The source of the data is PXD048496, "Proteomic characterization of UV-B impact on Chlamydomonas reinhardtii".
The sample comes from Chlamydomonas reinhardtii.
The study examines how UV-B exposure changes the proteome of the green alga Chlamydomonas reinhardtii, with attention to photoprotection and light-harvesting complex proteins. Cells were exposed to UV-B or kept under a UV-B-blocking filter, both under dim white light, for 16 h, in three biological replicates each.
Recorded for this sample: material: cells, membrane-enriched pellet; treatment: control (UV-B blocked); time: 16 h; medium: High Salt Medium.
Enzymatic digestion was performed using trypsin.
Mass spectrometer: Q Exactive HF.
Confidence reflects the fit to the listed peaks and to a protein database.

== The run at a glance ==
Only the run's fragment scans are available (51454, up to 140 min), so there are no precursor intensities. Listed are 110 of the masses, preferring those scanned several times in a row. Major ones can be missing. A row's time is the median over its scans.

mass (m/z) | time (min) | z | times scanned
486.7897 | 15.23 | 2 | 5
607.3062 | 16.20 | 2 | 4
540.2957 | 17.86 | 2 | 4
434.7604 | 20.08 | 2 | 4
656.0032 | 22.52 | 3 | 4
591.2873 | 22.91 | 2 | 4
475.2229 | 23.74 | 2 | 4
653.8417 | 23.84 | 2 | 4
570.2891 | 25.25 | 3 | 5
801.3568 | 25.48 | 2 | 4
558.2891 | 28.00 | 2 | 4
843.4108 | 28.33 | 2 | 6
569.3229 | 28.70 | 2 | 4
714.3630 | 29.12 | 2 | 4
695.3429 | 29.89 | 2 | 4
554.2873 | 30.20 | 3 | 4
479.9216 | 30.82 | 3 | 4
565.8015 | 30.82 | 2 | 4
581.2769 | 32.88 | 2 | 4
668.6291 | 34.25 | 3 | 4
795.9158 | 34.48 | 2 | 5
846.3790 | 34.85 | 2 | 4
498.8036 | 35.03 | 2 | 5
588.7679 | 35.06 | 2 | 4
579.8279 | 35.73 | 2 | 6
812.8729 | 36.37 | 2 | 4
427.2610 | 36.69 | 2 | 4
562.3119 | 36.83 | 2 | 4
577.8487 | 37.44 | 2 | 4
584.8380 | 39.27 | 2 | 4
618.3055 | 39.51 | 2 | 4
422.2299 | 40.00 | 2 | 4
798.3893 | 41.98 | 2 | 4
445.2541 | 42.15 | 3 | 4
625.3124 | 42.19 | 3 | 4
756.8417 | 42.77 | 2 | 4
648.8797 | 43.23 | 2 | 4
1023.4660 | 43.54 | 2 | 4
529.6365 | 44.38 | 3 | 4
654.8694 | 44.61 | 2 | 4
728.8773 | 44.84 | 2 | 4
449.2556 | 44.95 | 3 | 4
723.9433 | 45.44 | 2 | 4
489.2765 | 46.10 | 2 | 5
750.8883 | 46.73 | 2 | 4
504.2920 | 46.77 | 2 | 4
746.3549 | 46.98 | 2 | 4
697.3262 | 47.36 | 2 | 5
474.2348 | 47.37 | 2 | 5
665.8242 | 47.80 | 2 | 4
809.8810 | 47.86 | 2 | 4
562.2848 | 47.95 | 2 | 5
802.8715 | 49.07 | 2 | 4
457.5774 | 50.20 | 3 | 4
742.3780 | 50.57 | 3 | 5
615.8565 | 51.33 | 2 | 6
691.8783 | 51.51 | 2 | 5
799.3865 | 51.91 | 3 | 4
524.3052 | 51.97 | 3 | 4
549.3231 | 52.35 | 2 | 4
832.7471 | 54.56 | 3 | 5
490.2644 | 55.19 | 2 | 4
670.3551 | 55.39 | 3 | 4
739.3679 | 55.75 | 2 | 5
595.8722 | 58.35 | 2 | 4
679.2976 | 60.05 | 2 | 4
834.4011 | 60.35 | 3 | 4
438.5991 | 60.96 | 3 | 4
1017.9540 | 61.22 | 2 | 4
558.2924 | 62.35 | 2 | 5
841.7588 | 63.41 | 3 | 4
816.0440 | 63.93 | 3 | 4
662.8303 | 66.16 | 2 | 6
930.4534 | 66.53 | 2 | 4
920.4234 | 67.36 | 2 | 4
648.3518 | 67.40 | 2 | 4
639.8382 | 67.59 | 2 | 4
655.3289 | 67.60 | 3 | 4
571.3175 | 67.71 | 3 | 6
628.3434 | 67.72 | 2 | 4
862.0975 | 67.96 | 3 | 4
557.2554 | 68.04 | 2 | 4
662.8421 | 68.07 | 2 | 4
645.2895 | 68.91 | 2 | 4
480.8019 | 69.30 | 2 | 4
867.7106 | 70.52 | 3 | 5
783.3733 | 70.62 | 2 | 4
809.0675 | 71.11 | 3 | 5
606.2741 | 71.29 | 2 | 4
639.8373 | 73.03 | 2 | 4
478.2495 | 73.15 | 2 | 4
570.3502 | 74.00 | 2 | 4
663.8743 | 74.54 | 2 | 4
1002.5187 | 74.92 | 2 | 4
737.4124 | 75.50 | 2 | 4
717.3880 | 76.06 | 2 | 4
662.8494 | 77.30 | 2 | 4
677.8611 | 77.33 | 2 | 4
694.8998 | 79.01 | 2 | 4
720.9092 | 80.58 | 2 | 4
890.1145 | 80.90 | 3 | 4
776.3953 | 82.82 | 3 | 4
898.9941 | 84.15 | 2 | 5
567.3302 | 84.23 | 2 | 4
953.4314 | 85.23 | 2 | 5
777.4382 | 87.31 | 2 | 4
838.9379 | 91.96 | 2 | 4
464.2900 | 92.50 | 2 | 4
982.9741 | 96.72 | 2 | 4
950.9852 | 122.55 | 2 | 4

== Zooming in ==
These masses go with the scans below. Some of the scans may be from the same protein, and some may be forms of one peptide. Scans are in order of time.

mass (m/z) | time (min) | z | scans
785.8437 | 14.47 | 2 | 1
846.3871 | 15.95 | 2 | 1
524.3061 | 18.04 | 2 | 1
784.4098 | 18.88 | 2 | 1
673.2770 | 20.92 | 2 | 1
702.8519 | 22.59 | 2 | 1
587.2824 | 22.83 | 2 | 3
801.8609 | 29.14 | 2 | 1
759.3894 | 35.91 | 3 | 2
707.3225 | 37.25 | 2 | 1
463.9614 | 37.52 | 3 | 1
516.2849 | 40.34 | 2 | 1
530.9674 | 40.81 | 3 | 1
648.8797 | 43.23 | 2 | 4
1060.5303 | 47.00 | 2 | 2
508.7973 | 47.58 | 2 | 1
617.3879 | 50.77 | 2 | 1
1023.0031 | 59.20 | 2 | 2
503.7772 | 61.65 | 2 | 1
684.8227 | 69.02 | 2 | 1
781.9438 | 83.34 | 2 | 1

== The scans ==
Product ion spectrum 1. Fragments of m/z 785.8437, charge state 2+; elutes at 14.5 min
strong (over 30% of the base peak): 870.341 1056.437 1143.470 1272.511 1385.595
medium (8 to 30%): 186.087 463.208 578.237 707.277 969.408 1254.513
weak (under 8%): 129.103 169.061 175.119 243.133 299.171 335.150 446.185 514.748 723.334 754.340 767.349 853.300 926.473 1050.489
Best match: GQLESSVYEDQC(cam)R, near certain
Source protein: Histone deacetylase interacting domain-containing protein (CHLRE_03g180800v5, A0A2K3DXQ9)
Ions assigned: 169.06 (b2-NH3+) | 175.12 (y1+) | 186.09 (b2+) | 243.13 (int. LE) | 299.17 (b3+) | 335.15 (y2+) | 446.19 (y3-NH3+) | 463.21 (y3+) | 578.24 (y4+) | 707.28 (y5+) | 870.34 (y6+) | 969.41 (y7+) | 1056.44 (y8+) | 1143.47 (y9+) | 1254.51 (y10-H2O+) | 1272.51 (y10+) | 1385.60 (y11+)

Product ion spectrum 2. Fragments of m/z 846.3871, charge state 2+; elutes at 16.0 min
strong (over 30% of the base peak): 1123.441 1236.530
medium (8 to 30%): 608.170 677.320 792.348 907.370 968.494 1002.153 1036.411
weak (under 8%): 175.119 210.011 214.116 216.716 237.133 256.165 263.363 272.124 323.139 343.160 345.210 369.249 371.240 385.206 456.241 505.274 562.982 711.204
Best match: LAAAELSEDDGDATGTR, near certain
Source protein: Histone deacetylase interacting domain-containing protein (CHLRE_03g180800v5, A0A2K3DXQ9)
Ions assigned: 175.12 (y1+) | 214.12 (int. AAA) | 256.17 (b3+) | 272.12 (int. AAE) | 343.16 (int. AAAE) | 385.21 (int. AAEL) | 456.24 (b5+) | 505.27 (y5+) | 677.32 (y7+) | 792.35 (y8+) | 907.37 (y9+) | 1036.41 (y10+) | 1123.44 (y11+) | 1236.53 (y12+)

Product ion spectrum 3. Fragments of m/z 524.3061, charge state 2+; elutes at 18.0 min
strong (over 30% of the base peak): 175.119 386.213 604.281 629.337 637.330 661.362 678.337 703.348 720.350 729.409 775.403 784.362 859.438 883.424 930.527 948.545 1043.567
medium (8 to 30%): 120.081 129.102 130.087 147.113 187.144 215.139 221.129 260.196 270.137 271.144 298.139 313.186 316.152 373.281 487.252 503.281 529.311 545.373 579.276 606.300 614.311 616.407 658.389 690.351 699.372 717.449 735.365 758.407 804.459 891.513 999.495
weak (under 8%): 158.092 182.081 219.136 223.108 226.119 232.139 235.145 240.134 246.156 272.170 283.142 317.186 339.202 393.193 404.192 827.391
Best match: VGSSTAATLLK, near certain
Source protein: Saccharopine dehydrogenase NADP binding domain-containing protein (CHLRE_16g666050v5, A8JF72)
Ions assigned: 129.10 (a2+) | 130.09 (y1-NH3+) | 147.11 (y1+) | 226.12 (b3-H2O+) | 260.20 (y2+) | 373.28 (y3+) | 545.37 (y5+) | 616.41 (y6+) | 717.45 (y7+) | 891.51 (y9+) | 930.53 (y10-H2O+) | 948.55 (y10+)

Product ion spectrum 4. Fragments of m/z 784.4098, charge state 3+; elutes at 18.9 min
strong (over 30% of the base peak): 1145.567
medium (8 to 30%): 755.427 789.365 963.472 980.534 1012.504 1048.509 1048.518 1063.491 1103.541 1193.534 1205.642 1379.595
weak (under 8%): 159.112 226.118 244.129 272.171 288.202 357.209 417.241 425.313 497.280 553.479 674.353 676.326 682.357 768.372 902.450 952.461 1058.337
Best match: LVLDKADPQPQPPGPDGQPGAPR at M+1, very likely
Source protein: CCR4-NOT transcription complex subunit 1 (CHLRE_14g632950v5, A0A2K3CYY3)
Ions assigned: 226.12 (int. PQ) | 244.13 (int. DK) | 272.17 (y2+) | 357.21 (int. LDK) | 497.28 (y5+) | 682.36 (y7+) | 755.43 (b7+) | 980.53 (b9+) | 1048.52 (y11+) | 1145.57 (y12+) | 1205.64 (b11+)

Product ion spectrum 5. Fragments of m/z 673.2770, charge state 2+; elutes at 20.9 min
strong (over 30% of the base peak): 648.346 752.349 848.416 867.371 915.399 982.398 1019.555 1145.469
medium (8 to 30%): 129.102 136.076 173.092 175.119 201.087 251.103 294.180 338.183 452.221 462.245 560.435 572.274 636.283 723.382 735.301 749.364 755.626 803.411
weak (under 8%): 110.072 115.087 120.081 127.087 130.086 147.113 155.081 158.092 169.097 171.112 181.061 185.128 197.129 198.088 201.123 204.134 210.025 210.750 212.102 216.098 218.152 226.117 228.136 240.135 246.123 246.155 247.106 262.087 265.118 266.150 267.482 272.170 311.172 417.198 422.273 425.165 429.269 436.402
Best match: AEYDDNWNYR, near certain
Source protein: Saccharopine dehydrogenase NADP binding domain-containing protein (CHLRE_16g666050v5, A8JF72)
Ions assigned: 136.08 (immonium Y) | 158.09 (y1-NH3+) | 173.09 (a2+) | 175.12 (y1+) | 201.09 (b2+) | 338.18 (y2+) | 452.22 (y3+) | 752.35 (y5+) | 867.37 (y6+) | 982.40 (y7+) | 1145.47 (y8+)

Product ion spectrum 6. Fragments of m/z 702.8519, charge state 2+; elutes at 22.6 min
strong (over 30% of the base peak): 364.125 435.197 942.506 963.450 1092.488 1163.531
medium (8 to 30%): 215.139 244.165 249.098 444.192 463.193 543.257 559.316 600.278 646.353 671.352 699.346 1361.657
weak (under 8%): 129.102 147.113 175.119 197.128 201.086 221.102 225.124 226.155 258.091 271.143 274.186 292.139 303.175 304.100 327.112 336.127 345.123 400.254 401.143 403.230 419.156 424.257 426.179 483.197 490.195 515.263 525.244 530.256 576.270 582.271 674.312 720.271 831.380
Best match: (pyro)-QHDVPC(cam)SVVGVPK, near certain
Source protein: Phosphofructokinase domain-containing protein (CHLRE_12g553250v5, A8IYM0)
Ions assigned: 129.10 (y1-H2O+) | 147.11 (y1+) | 221.10 (a2+) | 226.16 (y2-H2O+) | 244.17 (y2+) | 249.10 (b2+) | 327.11 (int. PC(cam)S-H2O) | 336.13 (a3+) | 345.12 (int. PC(cam)S) | 364.13 (b3+) | 400.25 (y4+) | 435.20 (a4+) | 444.19 (int. VPC(cam)S) | 463.19 (b4+) | 543.26 (int. PC(cam)SVV) | 600.28 (int. PC(cam)SVVG) | 720.27 (b6+) | 942.51 (y9+)

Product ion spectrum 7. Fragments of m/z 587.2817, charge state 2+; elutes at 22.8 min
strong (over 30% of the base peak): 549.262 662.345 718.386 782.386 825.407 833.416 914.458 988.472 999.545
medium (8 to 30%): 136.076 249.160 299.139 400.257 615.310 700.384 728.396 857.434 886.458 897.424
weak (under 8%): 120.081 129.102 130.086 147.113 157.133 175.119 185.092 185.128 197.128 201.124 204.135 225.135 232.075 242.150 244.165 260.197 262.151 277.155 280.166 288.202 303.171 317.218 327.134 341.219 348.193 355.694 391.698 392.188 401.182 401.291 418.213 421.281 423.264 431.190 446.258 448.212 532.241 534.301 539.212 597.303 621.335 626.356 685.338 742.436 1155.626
Best match: YIDPSYM(ox)IR, near certain
Source protein: Phosphofructokinase domain-containing protein (CHLRE_12g553250v5, A8IYM0)
Ions assigned: 136.08 (immonium Y) | 175.12 (y1+) | 249.16 (a2+) | 277.16 (b2+) | 288.20 (y2+) | 391.70 (y6++) | 392.19 (b3+) | 418.21 (y3-NH3+) | 534.30 (y4-CH4SO+) | 621.34 (y5-CH4SO+) | 685.34 (y5+) | 718.39 (y6-CH4SO+) | 782.39 (y6+) | 833.42 (y7-CH4SO+) | 897.42 (y7+)
Probably mixed in: AIYYITGESR (2+), giving 185.13 (b2+) | 262.15 (y2+) | 348.19 (b3+) | 448.21 (y4+) | 549.26 (y5+) | 662.35 (y6+) | 825.41 (y7+) | 988.47 (y8+)

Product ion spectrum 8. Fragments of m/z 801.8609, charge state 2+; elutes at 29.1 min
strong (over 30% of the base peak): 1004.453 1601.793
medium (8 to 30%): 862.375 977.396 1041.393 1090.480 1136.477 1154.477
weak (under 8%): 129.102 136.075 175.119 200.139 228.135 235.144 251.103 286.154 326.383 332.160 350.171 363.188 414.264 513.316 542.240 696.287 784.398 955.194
Best match: VSYVLDTEDVM(ox)C(cam)R, very likely
Source protein: Histone deacetylase interacting domain-containing protein (CHLRE_03g180800v5, A0A2K3DXQ9)
Ions assigned: 136.08 (immonium Y) | 175.12 (y1+) | 332.16 (b3-H2O+) | 350.17 (b3+) | 696.29 (y5+) | 862.38 (y7-CH4SO+) | 977.40 (y8-CH4SO+) | 1004.45 (b9-H2O+) | 1041.39 (y8+) | 1090.48 (y9-CH4SO+) | 1136.48 (y9-H2O+) | 1154.48 (y9+)

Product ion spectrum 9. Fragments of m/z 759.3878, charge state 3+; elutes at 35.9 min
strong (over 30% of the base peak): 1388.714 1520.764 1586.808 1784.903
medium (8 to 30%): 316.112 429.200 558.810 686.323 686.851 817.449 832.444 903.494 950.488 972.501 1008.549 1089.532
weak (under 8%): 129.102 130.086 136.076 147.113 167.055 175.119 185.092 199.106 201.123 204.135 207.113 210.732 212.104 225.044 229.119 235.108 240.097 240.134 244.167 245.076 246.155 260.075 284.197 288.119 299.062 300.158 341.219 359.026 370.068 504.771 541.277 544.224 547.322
Best match: AYVSAPTPTPPADC(cam)QLYLRR, very likely
Source protein: Histone deacetylase interacting domain-containing protein (CHLRE_03g180800v5, A0A2K3DXQ9)
Ions assigned: 136.08 (immonium Y) | 175.12 (y1+) | 199.11 (int. PT) | 207.11 (a2+) | 235.11 (b2+) | 300.16 (int. TPT) | 504.77 (y7++) | 1008.55 (y7+) | 1388.71 (y11+) | 1586.81 (y13+) | 1784.90 (y15+)

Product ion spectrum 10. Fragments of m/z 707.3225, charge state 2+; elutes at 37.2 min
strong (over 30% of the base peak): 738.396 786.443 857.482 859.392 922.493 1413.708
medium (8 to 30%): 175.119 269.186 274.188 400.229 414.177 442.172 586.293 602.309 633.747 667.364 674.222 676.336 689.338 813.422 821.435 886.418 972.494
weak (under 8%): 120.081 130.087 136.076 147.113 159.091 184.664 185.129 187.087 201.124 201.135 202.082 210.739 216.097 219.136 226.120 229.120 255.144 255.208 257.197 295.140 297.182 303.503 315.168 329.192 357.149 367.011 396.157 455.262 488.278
Best match: (pyro)-QSGWLGSEGEAPGR, very likely
Source protein: CRM domain-containing protein (CHLRE_14g630301v5, A0A2K3CYN2)
Ions assigned: 159.09 (immonium W) | 175.12 (y1+) | 329.19 (y3+) | 400.23 (y4+) | 414.18 (a4+) | 442.17 (b4+) | 586.29 (y6+) | 859.39 (y9+)

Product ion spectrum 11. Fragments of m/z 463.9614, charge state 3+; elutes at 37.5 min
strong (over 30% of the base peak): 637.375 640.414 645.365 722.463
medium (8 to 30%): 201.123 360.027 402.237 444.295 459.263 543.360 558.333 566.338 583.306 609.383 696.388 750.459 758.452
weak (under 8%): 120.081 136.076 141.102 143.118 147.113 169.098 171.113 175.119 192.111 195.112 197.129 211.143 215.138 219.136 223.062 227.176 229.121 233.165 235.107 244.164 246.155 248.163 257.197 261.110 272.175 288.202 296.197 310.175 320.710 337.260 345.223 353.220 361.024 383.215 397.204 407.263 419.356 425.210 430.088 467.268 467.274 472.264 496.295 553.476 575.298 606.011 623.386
Best match: RNPVVAIPVVVAR, near certain
Source protein: Histone deacetylase interacting domain-containing protein (CHLRE_03g180800v5, A0A2K3DXQ9)
Ions assigned: 175.12 (y1+) | 197.13 (int. PV) | 211.14 (int. IP) | 246.16 (y2+) | 296.20 (int. PVV) | 320.71 (y6++) | 345.22 (y3+) | 444.30 (y4+) | 467.27 (b4+) | 543.36 (y5+) | 566.34 (b5+) | 609.38 (a6+) | 623.39 (y6-NH3+) | 637.38 (b6+) | 640.41 (y6+) | 722.46 (a7+) | 750.46 (b7+)
Probably mixed in: GLLSVGNLR (2+), giving 171.11 (b2+) | 288.20 (y2+) | 459.26 (y4+) | 558.33 (y5+) | 645.37 (y6+) | 758.45 (y7+)

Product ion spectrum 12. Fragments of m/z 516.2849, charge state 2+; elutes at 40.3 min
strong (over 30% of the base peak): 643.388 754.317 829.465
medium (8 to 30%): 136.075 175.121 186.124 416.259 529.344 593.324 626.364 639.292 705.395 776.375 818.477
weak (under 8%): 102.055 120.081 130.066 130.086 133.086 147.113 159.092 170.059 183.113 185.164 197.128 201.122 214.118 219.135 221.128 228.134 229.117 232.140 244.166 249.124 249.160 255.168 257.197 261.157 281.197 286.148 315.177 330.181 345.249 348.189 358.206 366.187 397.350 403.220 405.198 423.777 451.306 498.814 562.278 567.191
Best match: TTWNLLQR, near certain
Source protein: CCR4-NOT transcription complex subunit 1 (CHLRE_14g632950v5, A0A2K3CYY3)
Ions assigned: 159.09 (immonium W) | 175.12 (y1+) | 228.13 (int. NL) | 286.15 (y2-NH3+) | 416.26 (y3+) | 529.34 (y4+) | 626.36 (y5-NH3+) | 643.39 (y5+) | 829.47 (y6+)

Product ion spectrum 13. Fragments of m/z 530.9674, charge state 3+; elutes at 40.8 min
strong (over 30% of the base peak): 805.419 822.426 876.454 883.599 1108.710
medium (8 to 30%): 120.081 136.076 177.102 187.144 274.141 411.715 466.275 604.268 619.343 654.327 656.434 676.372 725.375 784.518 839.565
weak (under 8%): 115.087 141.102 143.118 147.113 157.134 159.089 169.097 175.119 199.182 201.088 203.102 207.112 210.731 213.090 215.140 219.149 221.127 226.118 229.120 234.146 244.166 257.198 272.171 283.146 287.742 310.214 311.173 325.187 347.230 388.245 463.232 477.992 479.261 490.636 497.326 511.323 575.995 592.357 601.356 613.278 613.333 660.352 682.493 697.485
Best match: GFYDPQVKPIVLSK, near certain
Source protein: Phosphofructokinase domain-containing protein (CHLRE_12g553250v5, A8IYM0)
Ions assigned: 120.08 (immonium F) | 136.08 (immonium Y) | 147.11 (y1+) | 177.10 (a2+) | 215.14 (y4-NH3++) | 234.15 (y2+) | 310.21 (int. PIV) | 325.19 (int. PQV) | 347.23 (y3+) | 497.33 (y9-H2O++) | 656.43 (y6+) | 883.60 (y8+) | 1108.71 (y10+)

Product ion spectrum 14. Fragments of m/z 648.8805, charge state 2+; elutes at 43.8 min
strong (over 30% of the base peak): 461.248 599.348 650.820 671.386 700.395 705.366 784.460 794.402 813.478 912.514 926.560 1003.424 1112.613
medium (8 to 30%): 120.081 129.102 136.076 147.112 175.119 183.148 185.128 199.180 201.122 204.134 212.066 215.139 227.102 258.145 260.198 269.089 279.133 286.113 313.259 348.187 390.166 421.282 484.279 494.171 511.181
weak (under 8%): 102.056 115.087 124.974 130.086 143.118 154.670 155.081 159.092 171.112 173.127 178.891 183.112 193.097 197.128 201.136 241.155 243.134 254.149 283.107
Best match: AIGEIITPVVER, near certain
Source protein: CCR4-NOT transcription complex subunit 1 (CHLRE_14g632950v5, A0A2K3CYY3)
Ions assigned: 102.06 (immonium E) | 175.12 (y1+) | 185.13 (b2+) | 484.28 (b5+) | 599.35 (y5+) | 700.40 (y6+) | 813.48 (y7+) | 926.56 (y8+) | 1112.61 (y10+)

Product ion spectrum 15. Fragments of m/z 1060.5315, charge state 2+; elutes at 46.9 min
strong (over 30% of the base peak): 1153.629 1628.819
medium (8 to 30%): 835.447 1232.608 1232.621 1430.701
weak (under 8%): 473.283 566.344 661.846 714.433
Against scan 9, this peptide measures about 156.09 Da lighter. Moved by the same mass: scan 9's y11+ to 1232.61 (y10+ here), y13+ to 1430.70 (y12+ here), y15+ to 1628.82 (y14+ here).
Best match: AYVSAPTPTPPADC(cam)QLYLR, toss-up
Source protein: Histone deacetylase interacting domain-containing protein (CHLRE_03g180800v5, A0A2K3DXQ9), if the peptide is right
Ions assigned: 1232.61 (y10+) | 1430.70 (y12+) | 1628.82 (y14+)

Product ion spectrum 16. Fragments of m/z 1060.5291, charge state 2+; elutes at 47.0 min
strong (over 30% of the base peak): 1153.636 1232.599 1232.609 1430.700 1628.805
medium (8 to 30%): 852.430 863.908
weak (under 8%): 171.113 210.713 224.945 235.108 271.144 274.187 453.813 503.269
Against scan 9, the neutral mass is about 156.10 Da lighter. The peaks in common include that scan's b2+. Shifted by that mass: scan 9's y11+ to 1232.61 (y10+ here), y13+ to 1430.70 (y12+ here), y15+ to 1628.81 (y14+ here).
Best match: AYVSAPTPTPPADC(cam)QLYLR, very likely
Source protein: Histone deacetylase interacting domain-containing protein (CHLRE_03g180800v5, A0A2K3DXQ9)
Ions assigned: 235.11 (b2+) | 852.43 (y6+) | 1232.61 (y10+) | 1430.70 (y12+) | 1628.81 (y14+)

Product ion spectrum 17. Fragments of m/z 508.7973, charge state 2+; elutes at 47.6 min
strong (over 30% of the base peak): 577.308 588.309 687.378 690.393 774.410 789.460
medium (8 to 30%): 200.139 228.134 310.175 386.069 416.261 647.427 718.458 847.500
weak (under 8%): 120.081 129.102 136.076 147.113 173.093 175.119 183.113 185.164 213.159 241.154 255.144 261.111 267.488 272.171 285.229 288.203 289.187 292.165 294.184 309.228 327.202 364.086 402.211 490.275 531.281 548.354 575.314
Best match: NLVLSAFPR, near certain
Source protein: CCR4-NOT transcription complex subunit 1 (CHLRE_14g632950v5, A0A2K3CYY3)
Ions assigned: 120.08 (immonium F) | 175.12 (y1+) | 185.16 (int. LV-CO) | 200.14 (a2+) | 213.16 (int. LV) | 228.13 (b2+) | 255.14 (y2-NH3+) | 272.17 (y2+) | 310.18 (b3-NH3+) | 327.20 (b3+) | 402.21 (y3-NH3+) | 490.28 (y4+) | 577.31 (y5+) | 690.39 (y6+) | 789.46 (y7+)

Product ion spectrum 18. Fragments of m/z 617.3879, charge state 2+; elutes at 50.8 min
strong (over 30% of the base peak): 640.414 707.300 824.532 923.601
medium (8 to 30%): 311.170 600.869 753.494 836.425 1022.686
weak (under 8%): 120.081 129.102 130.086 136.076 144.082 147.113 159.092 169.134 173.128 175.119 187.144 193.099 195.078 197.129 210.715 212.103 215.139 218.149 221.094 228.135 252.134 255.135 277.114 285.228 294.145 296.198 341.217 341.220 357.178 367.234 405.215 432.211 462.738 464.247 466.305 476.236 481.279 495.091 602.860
Against scan 11, this peptide measures about 156.10 Da lighter. Recurring here: that scan's y1+ and y6+. Moved by the same mass: scan 11's b4+ to 311.17 (b3+ here), b6+ to 481.28 (b5+ here).
Best match: NPVVAIPVVVAR, near certain
Source protein: Histone deacetylase interacting domain-containing protein (CHLRE_03g180800v5, A0A2K3DXQ9)
Ions assigned: 169.13 (int. PV-CO) | 175.12 (y1+) | 195.08 (b2-NH3+) | 197.13 (int. PV) | 212.10 (b2+) | 294.15 (b3-NH3+) | 296.20 (int. PVV) | 311.17 (b3+) | 367.23 (int. PVVA) | 464.25 (b5-NH3+) | 466.31 (int. PVVVA) | 481.28 (b5+) | 640.41 (y6+) | 753.49 (y7+) | 824.53 (y8+) | 923.60 (y9+) | 1022.69 (y10+)

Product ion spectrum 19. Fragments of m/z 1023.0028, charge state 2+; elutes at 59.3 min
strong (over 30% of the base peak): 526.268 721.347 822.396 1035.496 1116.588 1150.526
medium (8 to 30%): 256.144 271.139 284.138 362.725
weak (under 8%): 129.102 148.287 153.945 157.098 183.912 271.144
Best match: GVNPWIEVDGGVTPENAYK, very likely
Source protein: Ribulose-phosphate 3-epimerase (CHLRE_12g511900v5, A8IKW6)
Ions assigned: 129.10 (a2+) | 157.10 (b2+) | 256.14 (int. PW-CO) | 271.14 (b3+) | 284.14 (int. PW) | 721.35 (y6+) | 822.40 (y7+) | 1035.50 (y10+) | 1150.53 (y11+)

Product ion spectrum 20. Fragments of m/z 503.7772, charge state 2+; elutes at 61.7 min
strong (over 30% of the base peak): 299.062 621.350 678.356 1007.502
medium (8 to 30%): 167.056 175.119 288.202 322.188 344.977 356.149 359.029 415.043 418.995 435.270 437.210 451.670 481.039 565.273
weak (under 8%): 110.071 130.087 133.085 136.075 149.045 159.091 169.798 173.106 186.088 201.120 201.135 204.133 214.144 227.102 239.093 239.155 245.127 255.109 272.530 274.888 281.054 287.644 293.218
Best match: AGGSIWLFR, near certain
Source protein: CRM domain-containing protein (CHLRE_14g630301v5, A0A2K3CYN2)
Ions assigned: 159.09 (immonium W) | 175.12 (y1+) | 186.09 (b3+) | 255.11 (b4-H2O+) | 322.19 (y2+) | 435.27 (y3+) | 621.35 (y4+)

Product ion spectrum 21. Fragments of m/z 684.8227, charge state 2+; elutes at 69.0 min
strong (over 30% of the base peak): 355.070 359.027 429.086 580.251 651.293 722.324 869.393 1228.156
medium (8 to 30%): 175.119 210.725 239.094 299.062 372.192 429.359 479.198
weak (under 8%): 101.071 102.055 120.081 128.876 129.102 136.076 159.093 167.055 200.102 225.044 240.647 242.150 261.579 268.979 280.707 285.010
Best match: (pyro)-QFLQFAATGC(cam)SR, near certain
Source protein: Saccharopine dehydrogenase NADP binding domain-containing protein (CHLRE_16g666050v5, A8JF72)
Ions assigned: 101.07 (immonium Q) | 120.08 (immonium F) | 175.12 (y1+) | 242.15 (int. LQ) | 372.19 (b3+) | 479.20 (y4+) | 580.25 (y5+) | 651.29 (y6+) | 722.32 (y7+) | 869.39 (y8+)

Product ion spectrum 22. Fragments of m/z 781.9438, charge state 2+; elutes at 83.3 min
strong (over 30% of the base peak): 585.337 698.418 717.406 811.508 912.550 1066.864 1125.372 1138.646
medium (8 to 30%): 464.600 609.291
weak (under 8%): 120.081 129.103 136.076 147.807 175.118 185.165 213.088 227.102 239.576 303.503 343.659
Best match: IVPDPETLLPEALR, very likely
Source protein: CCR4-NOT transcription complex subunit 1 (CHLRE_14g632950v5, A0A2K3CYY3)
Ions assigned: 175.12 (y1+) | 185.17 (a2+) | 213.09 (int. PD) | 227.10 (int. PE) | 585.34 (y5+) | 698.42 (y6+) | 811.51 (y7+) | 912.55 (y8+) | 1138.65 (y10+)

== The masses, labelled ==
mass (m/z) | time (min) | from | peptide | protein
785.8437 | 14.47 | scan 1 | GQLESSVYEDQC(cam)R | Histone deacetylase interacting domain-containing protein (A0A2K3DXQ9)
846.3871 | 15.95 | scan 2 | LAAAELSEDDGDATGTR | Histone deacetylase interacting domain-containing protein (A0A2K3DXQ9)
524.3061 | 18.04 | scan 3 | VGSSTAATLLK | Saccharopine dehydrogenase NADP binding domain-containing protein (A8JF72)
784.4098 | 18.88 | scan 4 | LVLDKADPQPQPPGPDGQPGAPR at M+1 | CCR4-NOT transcription complex subunit 1 (A0A2K3CYY3)
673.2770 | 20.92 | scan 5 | AEYDDNWNYR | Saccharopine dehydrogenase NADP binding domain-containing protein (A8JF72)
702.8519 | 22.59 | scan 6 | (pyro)-QHDVPC(cam)SVVGVPK | Phosphofructokinase domain-containing protein (A8IYM0)
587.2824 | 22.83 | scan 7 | YIDPSYM(ox)IR | Phosphofructokinase domain-containing protein (A8IYM0)
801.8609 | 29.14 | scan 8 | VSYVLDTEDVM(ox)C(cam)R | Histone deacetylase interacting domain-containing protein (A0A2K3DXQ9)
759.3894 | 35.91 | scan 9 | AYVSAPTPTPPADC(cam)QLYLRR | Histone deacetylase interacting domain-containing protein (A0A2K3DXQ9)
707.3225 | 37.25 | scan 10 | (pyro)-QSGWLGSEGEAPGR | CRM domain-containing protein (A0A2K3CYN2)
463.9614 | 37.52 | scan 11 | RNPVVAIPVVVAR | Histone deacetylase interacting domain-containing protein (A0A2K3DXQ9)
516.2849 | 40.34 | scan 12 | TTWNLLQR | CCR4-NOT transcription complex subunit 1 (A0A2K3CYY3)
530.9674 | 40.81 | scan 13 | GFYDPQVKPIVLSK | Phosphofructokinase domain-containing protein (A8IYM0)
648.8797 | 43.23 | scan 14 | AIGEIITPVVER | CCR4-NOT transcription complex subunit 1 (A0A2K3CYY3)
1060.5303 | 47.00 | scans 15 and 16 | AYVSAPTPTPPADC(cam)QLYLR | Histone deacetylase interacting domain-containing protein (A0A2K3DXQ9)
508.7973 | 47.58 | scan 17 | NLVLSAFPR | CCR4-NOT transcription complex subunit 1 (A0A2K3CYY3)
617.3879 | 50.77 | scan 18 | NPVVAIPVVVAR | Histone deacetylase interacting domain-containing protein (A0A2K3DXQ9)
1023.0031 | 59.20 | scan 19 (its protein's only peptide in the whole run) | GVNPWIEVDGGVTPENAYK | Ribulose-phosphate 3-epimerase (A8IKW6) (rests on one peptide)
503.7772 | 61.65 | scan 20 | AGGSIWLFR | CRM domain-containing protein (A0A2K3CYN2)
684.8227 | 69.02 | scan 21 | (pyro)-QFLQFAATGC(cam)SR | Saccharopine dehydrogenase NADP binding domain-containing protein (A8JF72)
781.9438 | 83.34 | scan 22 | IVPDPETLLPEALR | CCR4-NOT transcription complex subunit 1 (A0A2K3CYY3)

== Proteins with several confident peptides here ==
- Scans 1, 2, 8, 9, 11, 16 and 18: 7 peptides of Histone deacetylase interacting domain-containing protein (CHLRE_03g180800v5, A0A2K3DXQ9). These scans cover residues 518-530, 678-694, 948-960, 1068-1087 and 1125-1137 of its 1186 residues. Scan 15 may belong here too.
- Scans 3, 5 and 21: 3 peptides of Saccharopine dehydrogenase NADP binding domain-containing protein (CHLRE_16g666050v5, A8JF72). These scans cover residues 54-64, 197-206 and 414-425 of its 448 residues.
- Scans 4, 12, 14, 17 and 22: 5 peptides of CCR4-NOT transcription complex subunit 1 (CHLRE_14g632950v5, A0A2K3CYY3). These scans cover residues 258-265, 389-411, 1221-1232, 2037-2045 and 2071-2084 of its 2314 residues.
- Scans 6, 7 and 13: 3 peptides of Phosphofructokinase domain-containing protein (CHLRE_12g553250v5, A8IYM0). These scans cover residues 199-212, 271-283 and 430-438 of its 512 residues.
- Scans 10 and 20: 2 peptides of CRM domain-containing protein (CHLRE_14g630301v5, A0A2K3CYN2). These scans cover residues 514-522 and 709-722 of its 1100 residues.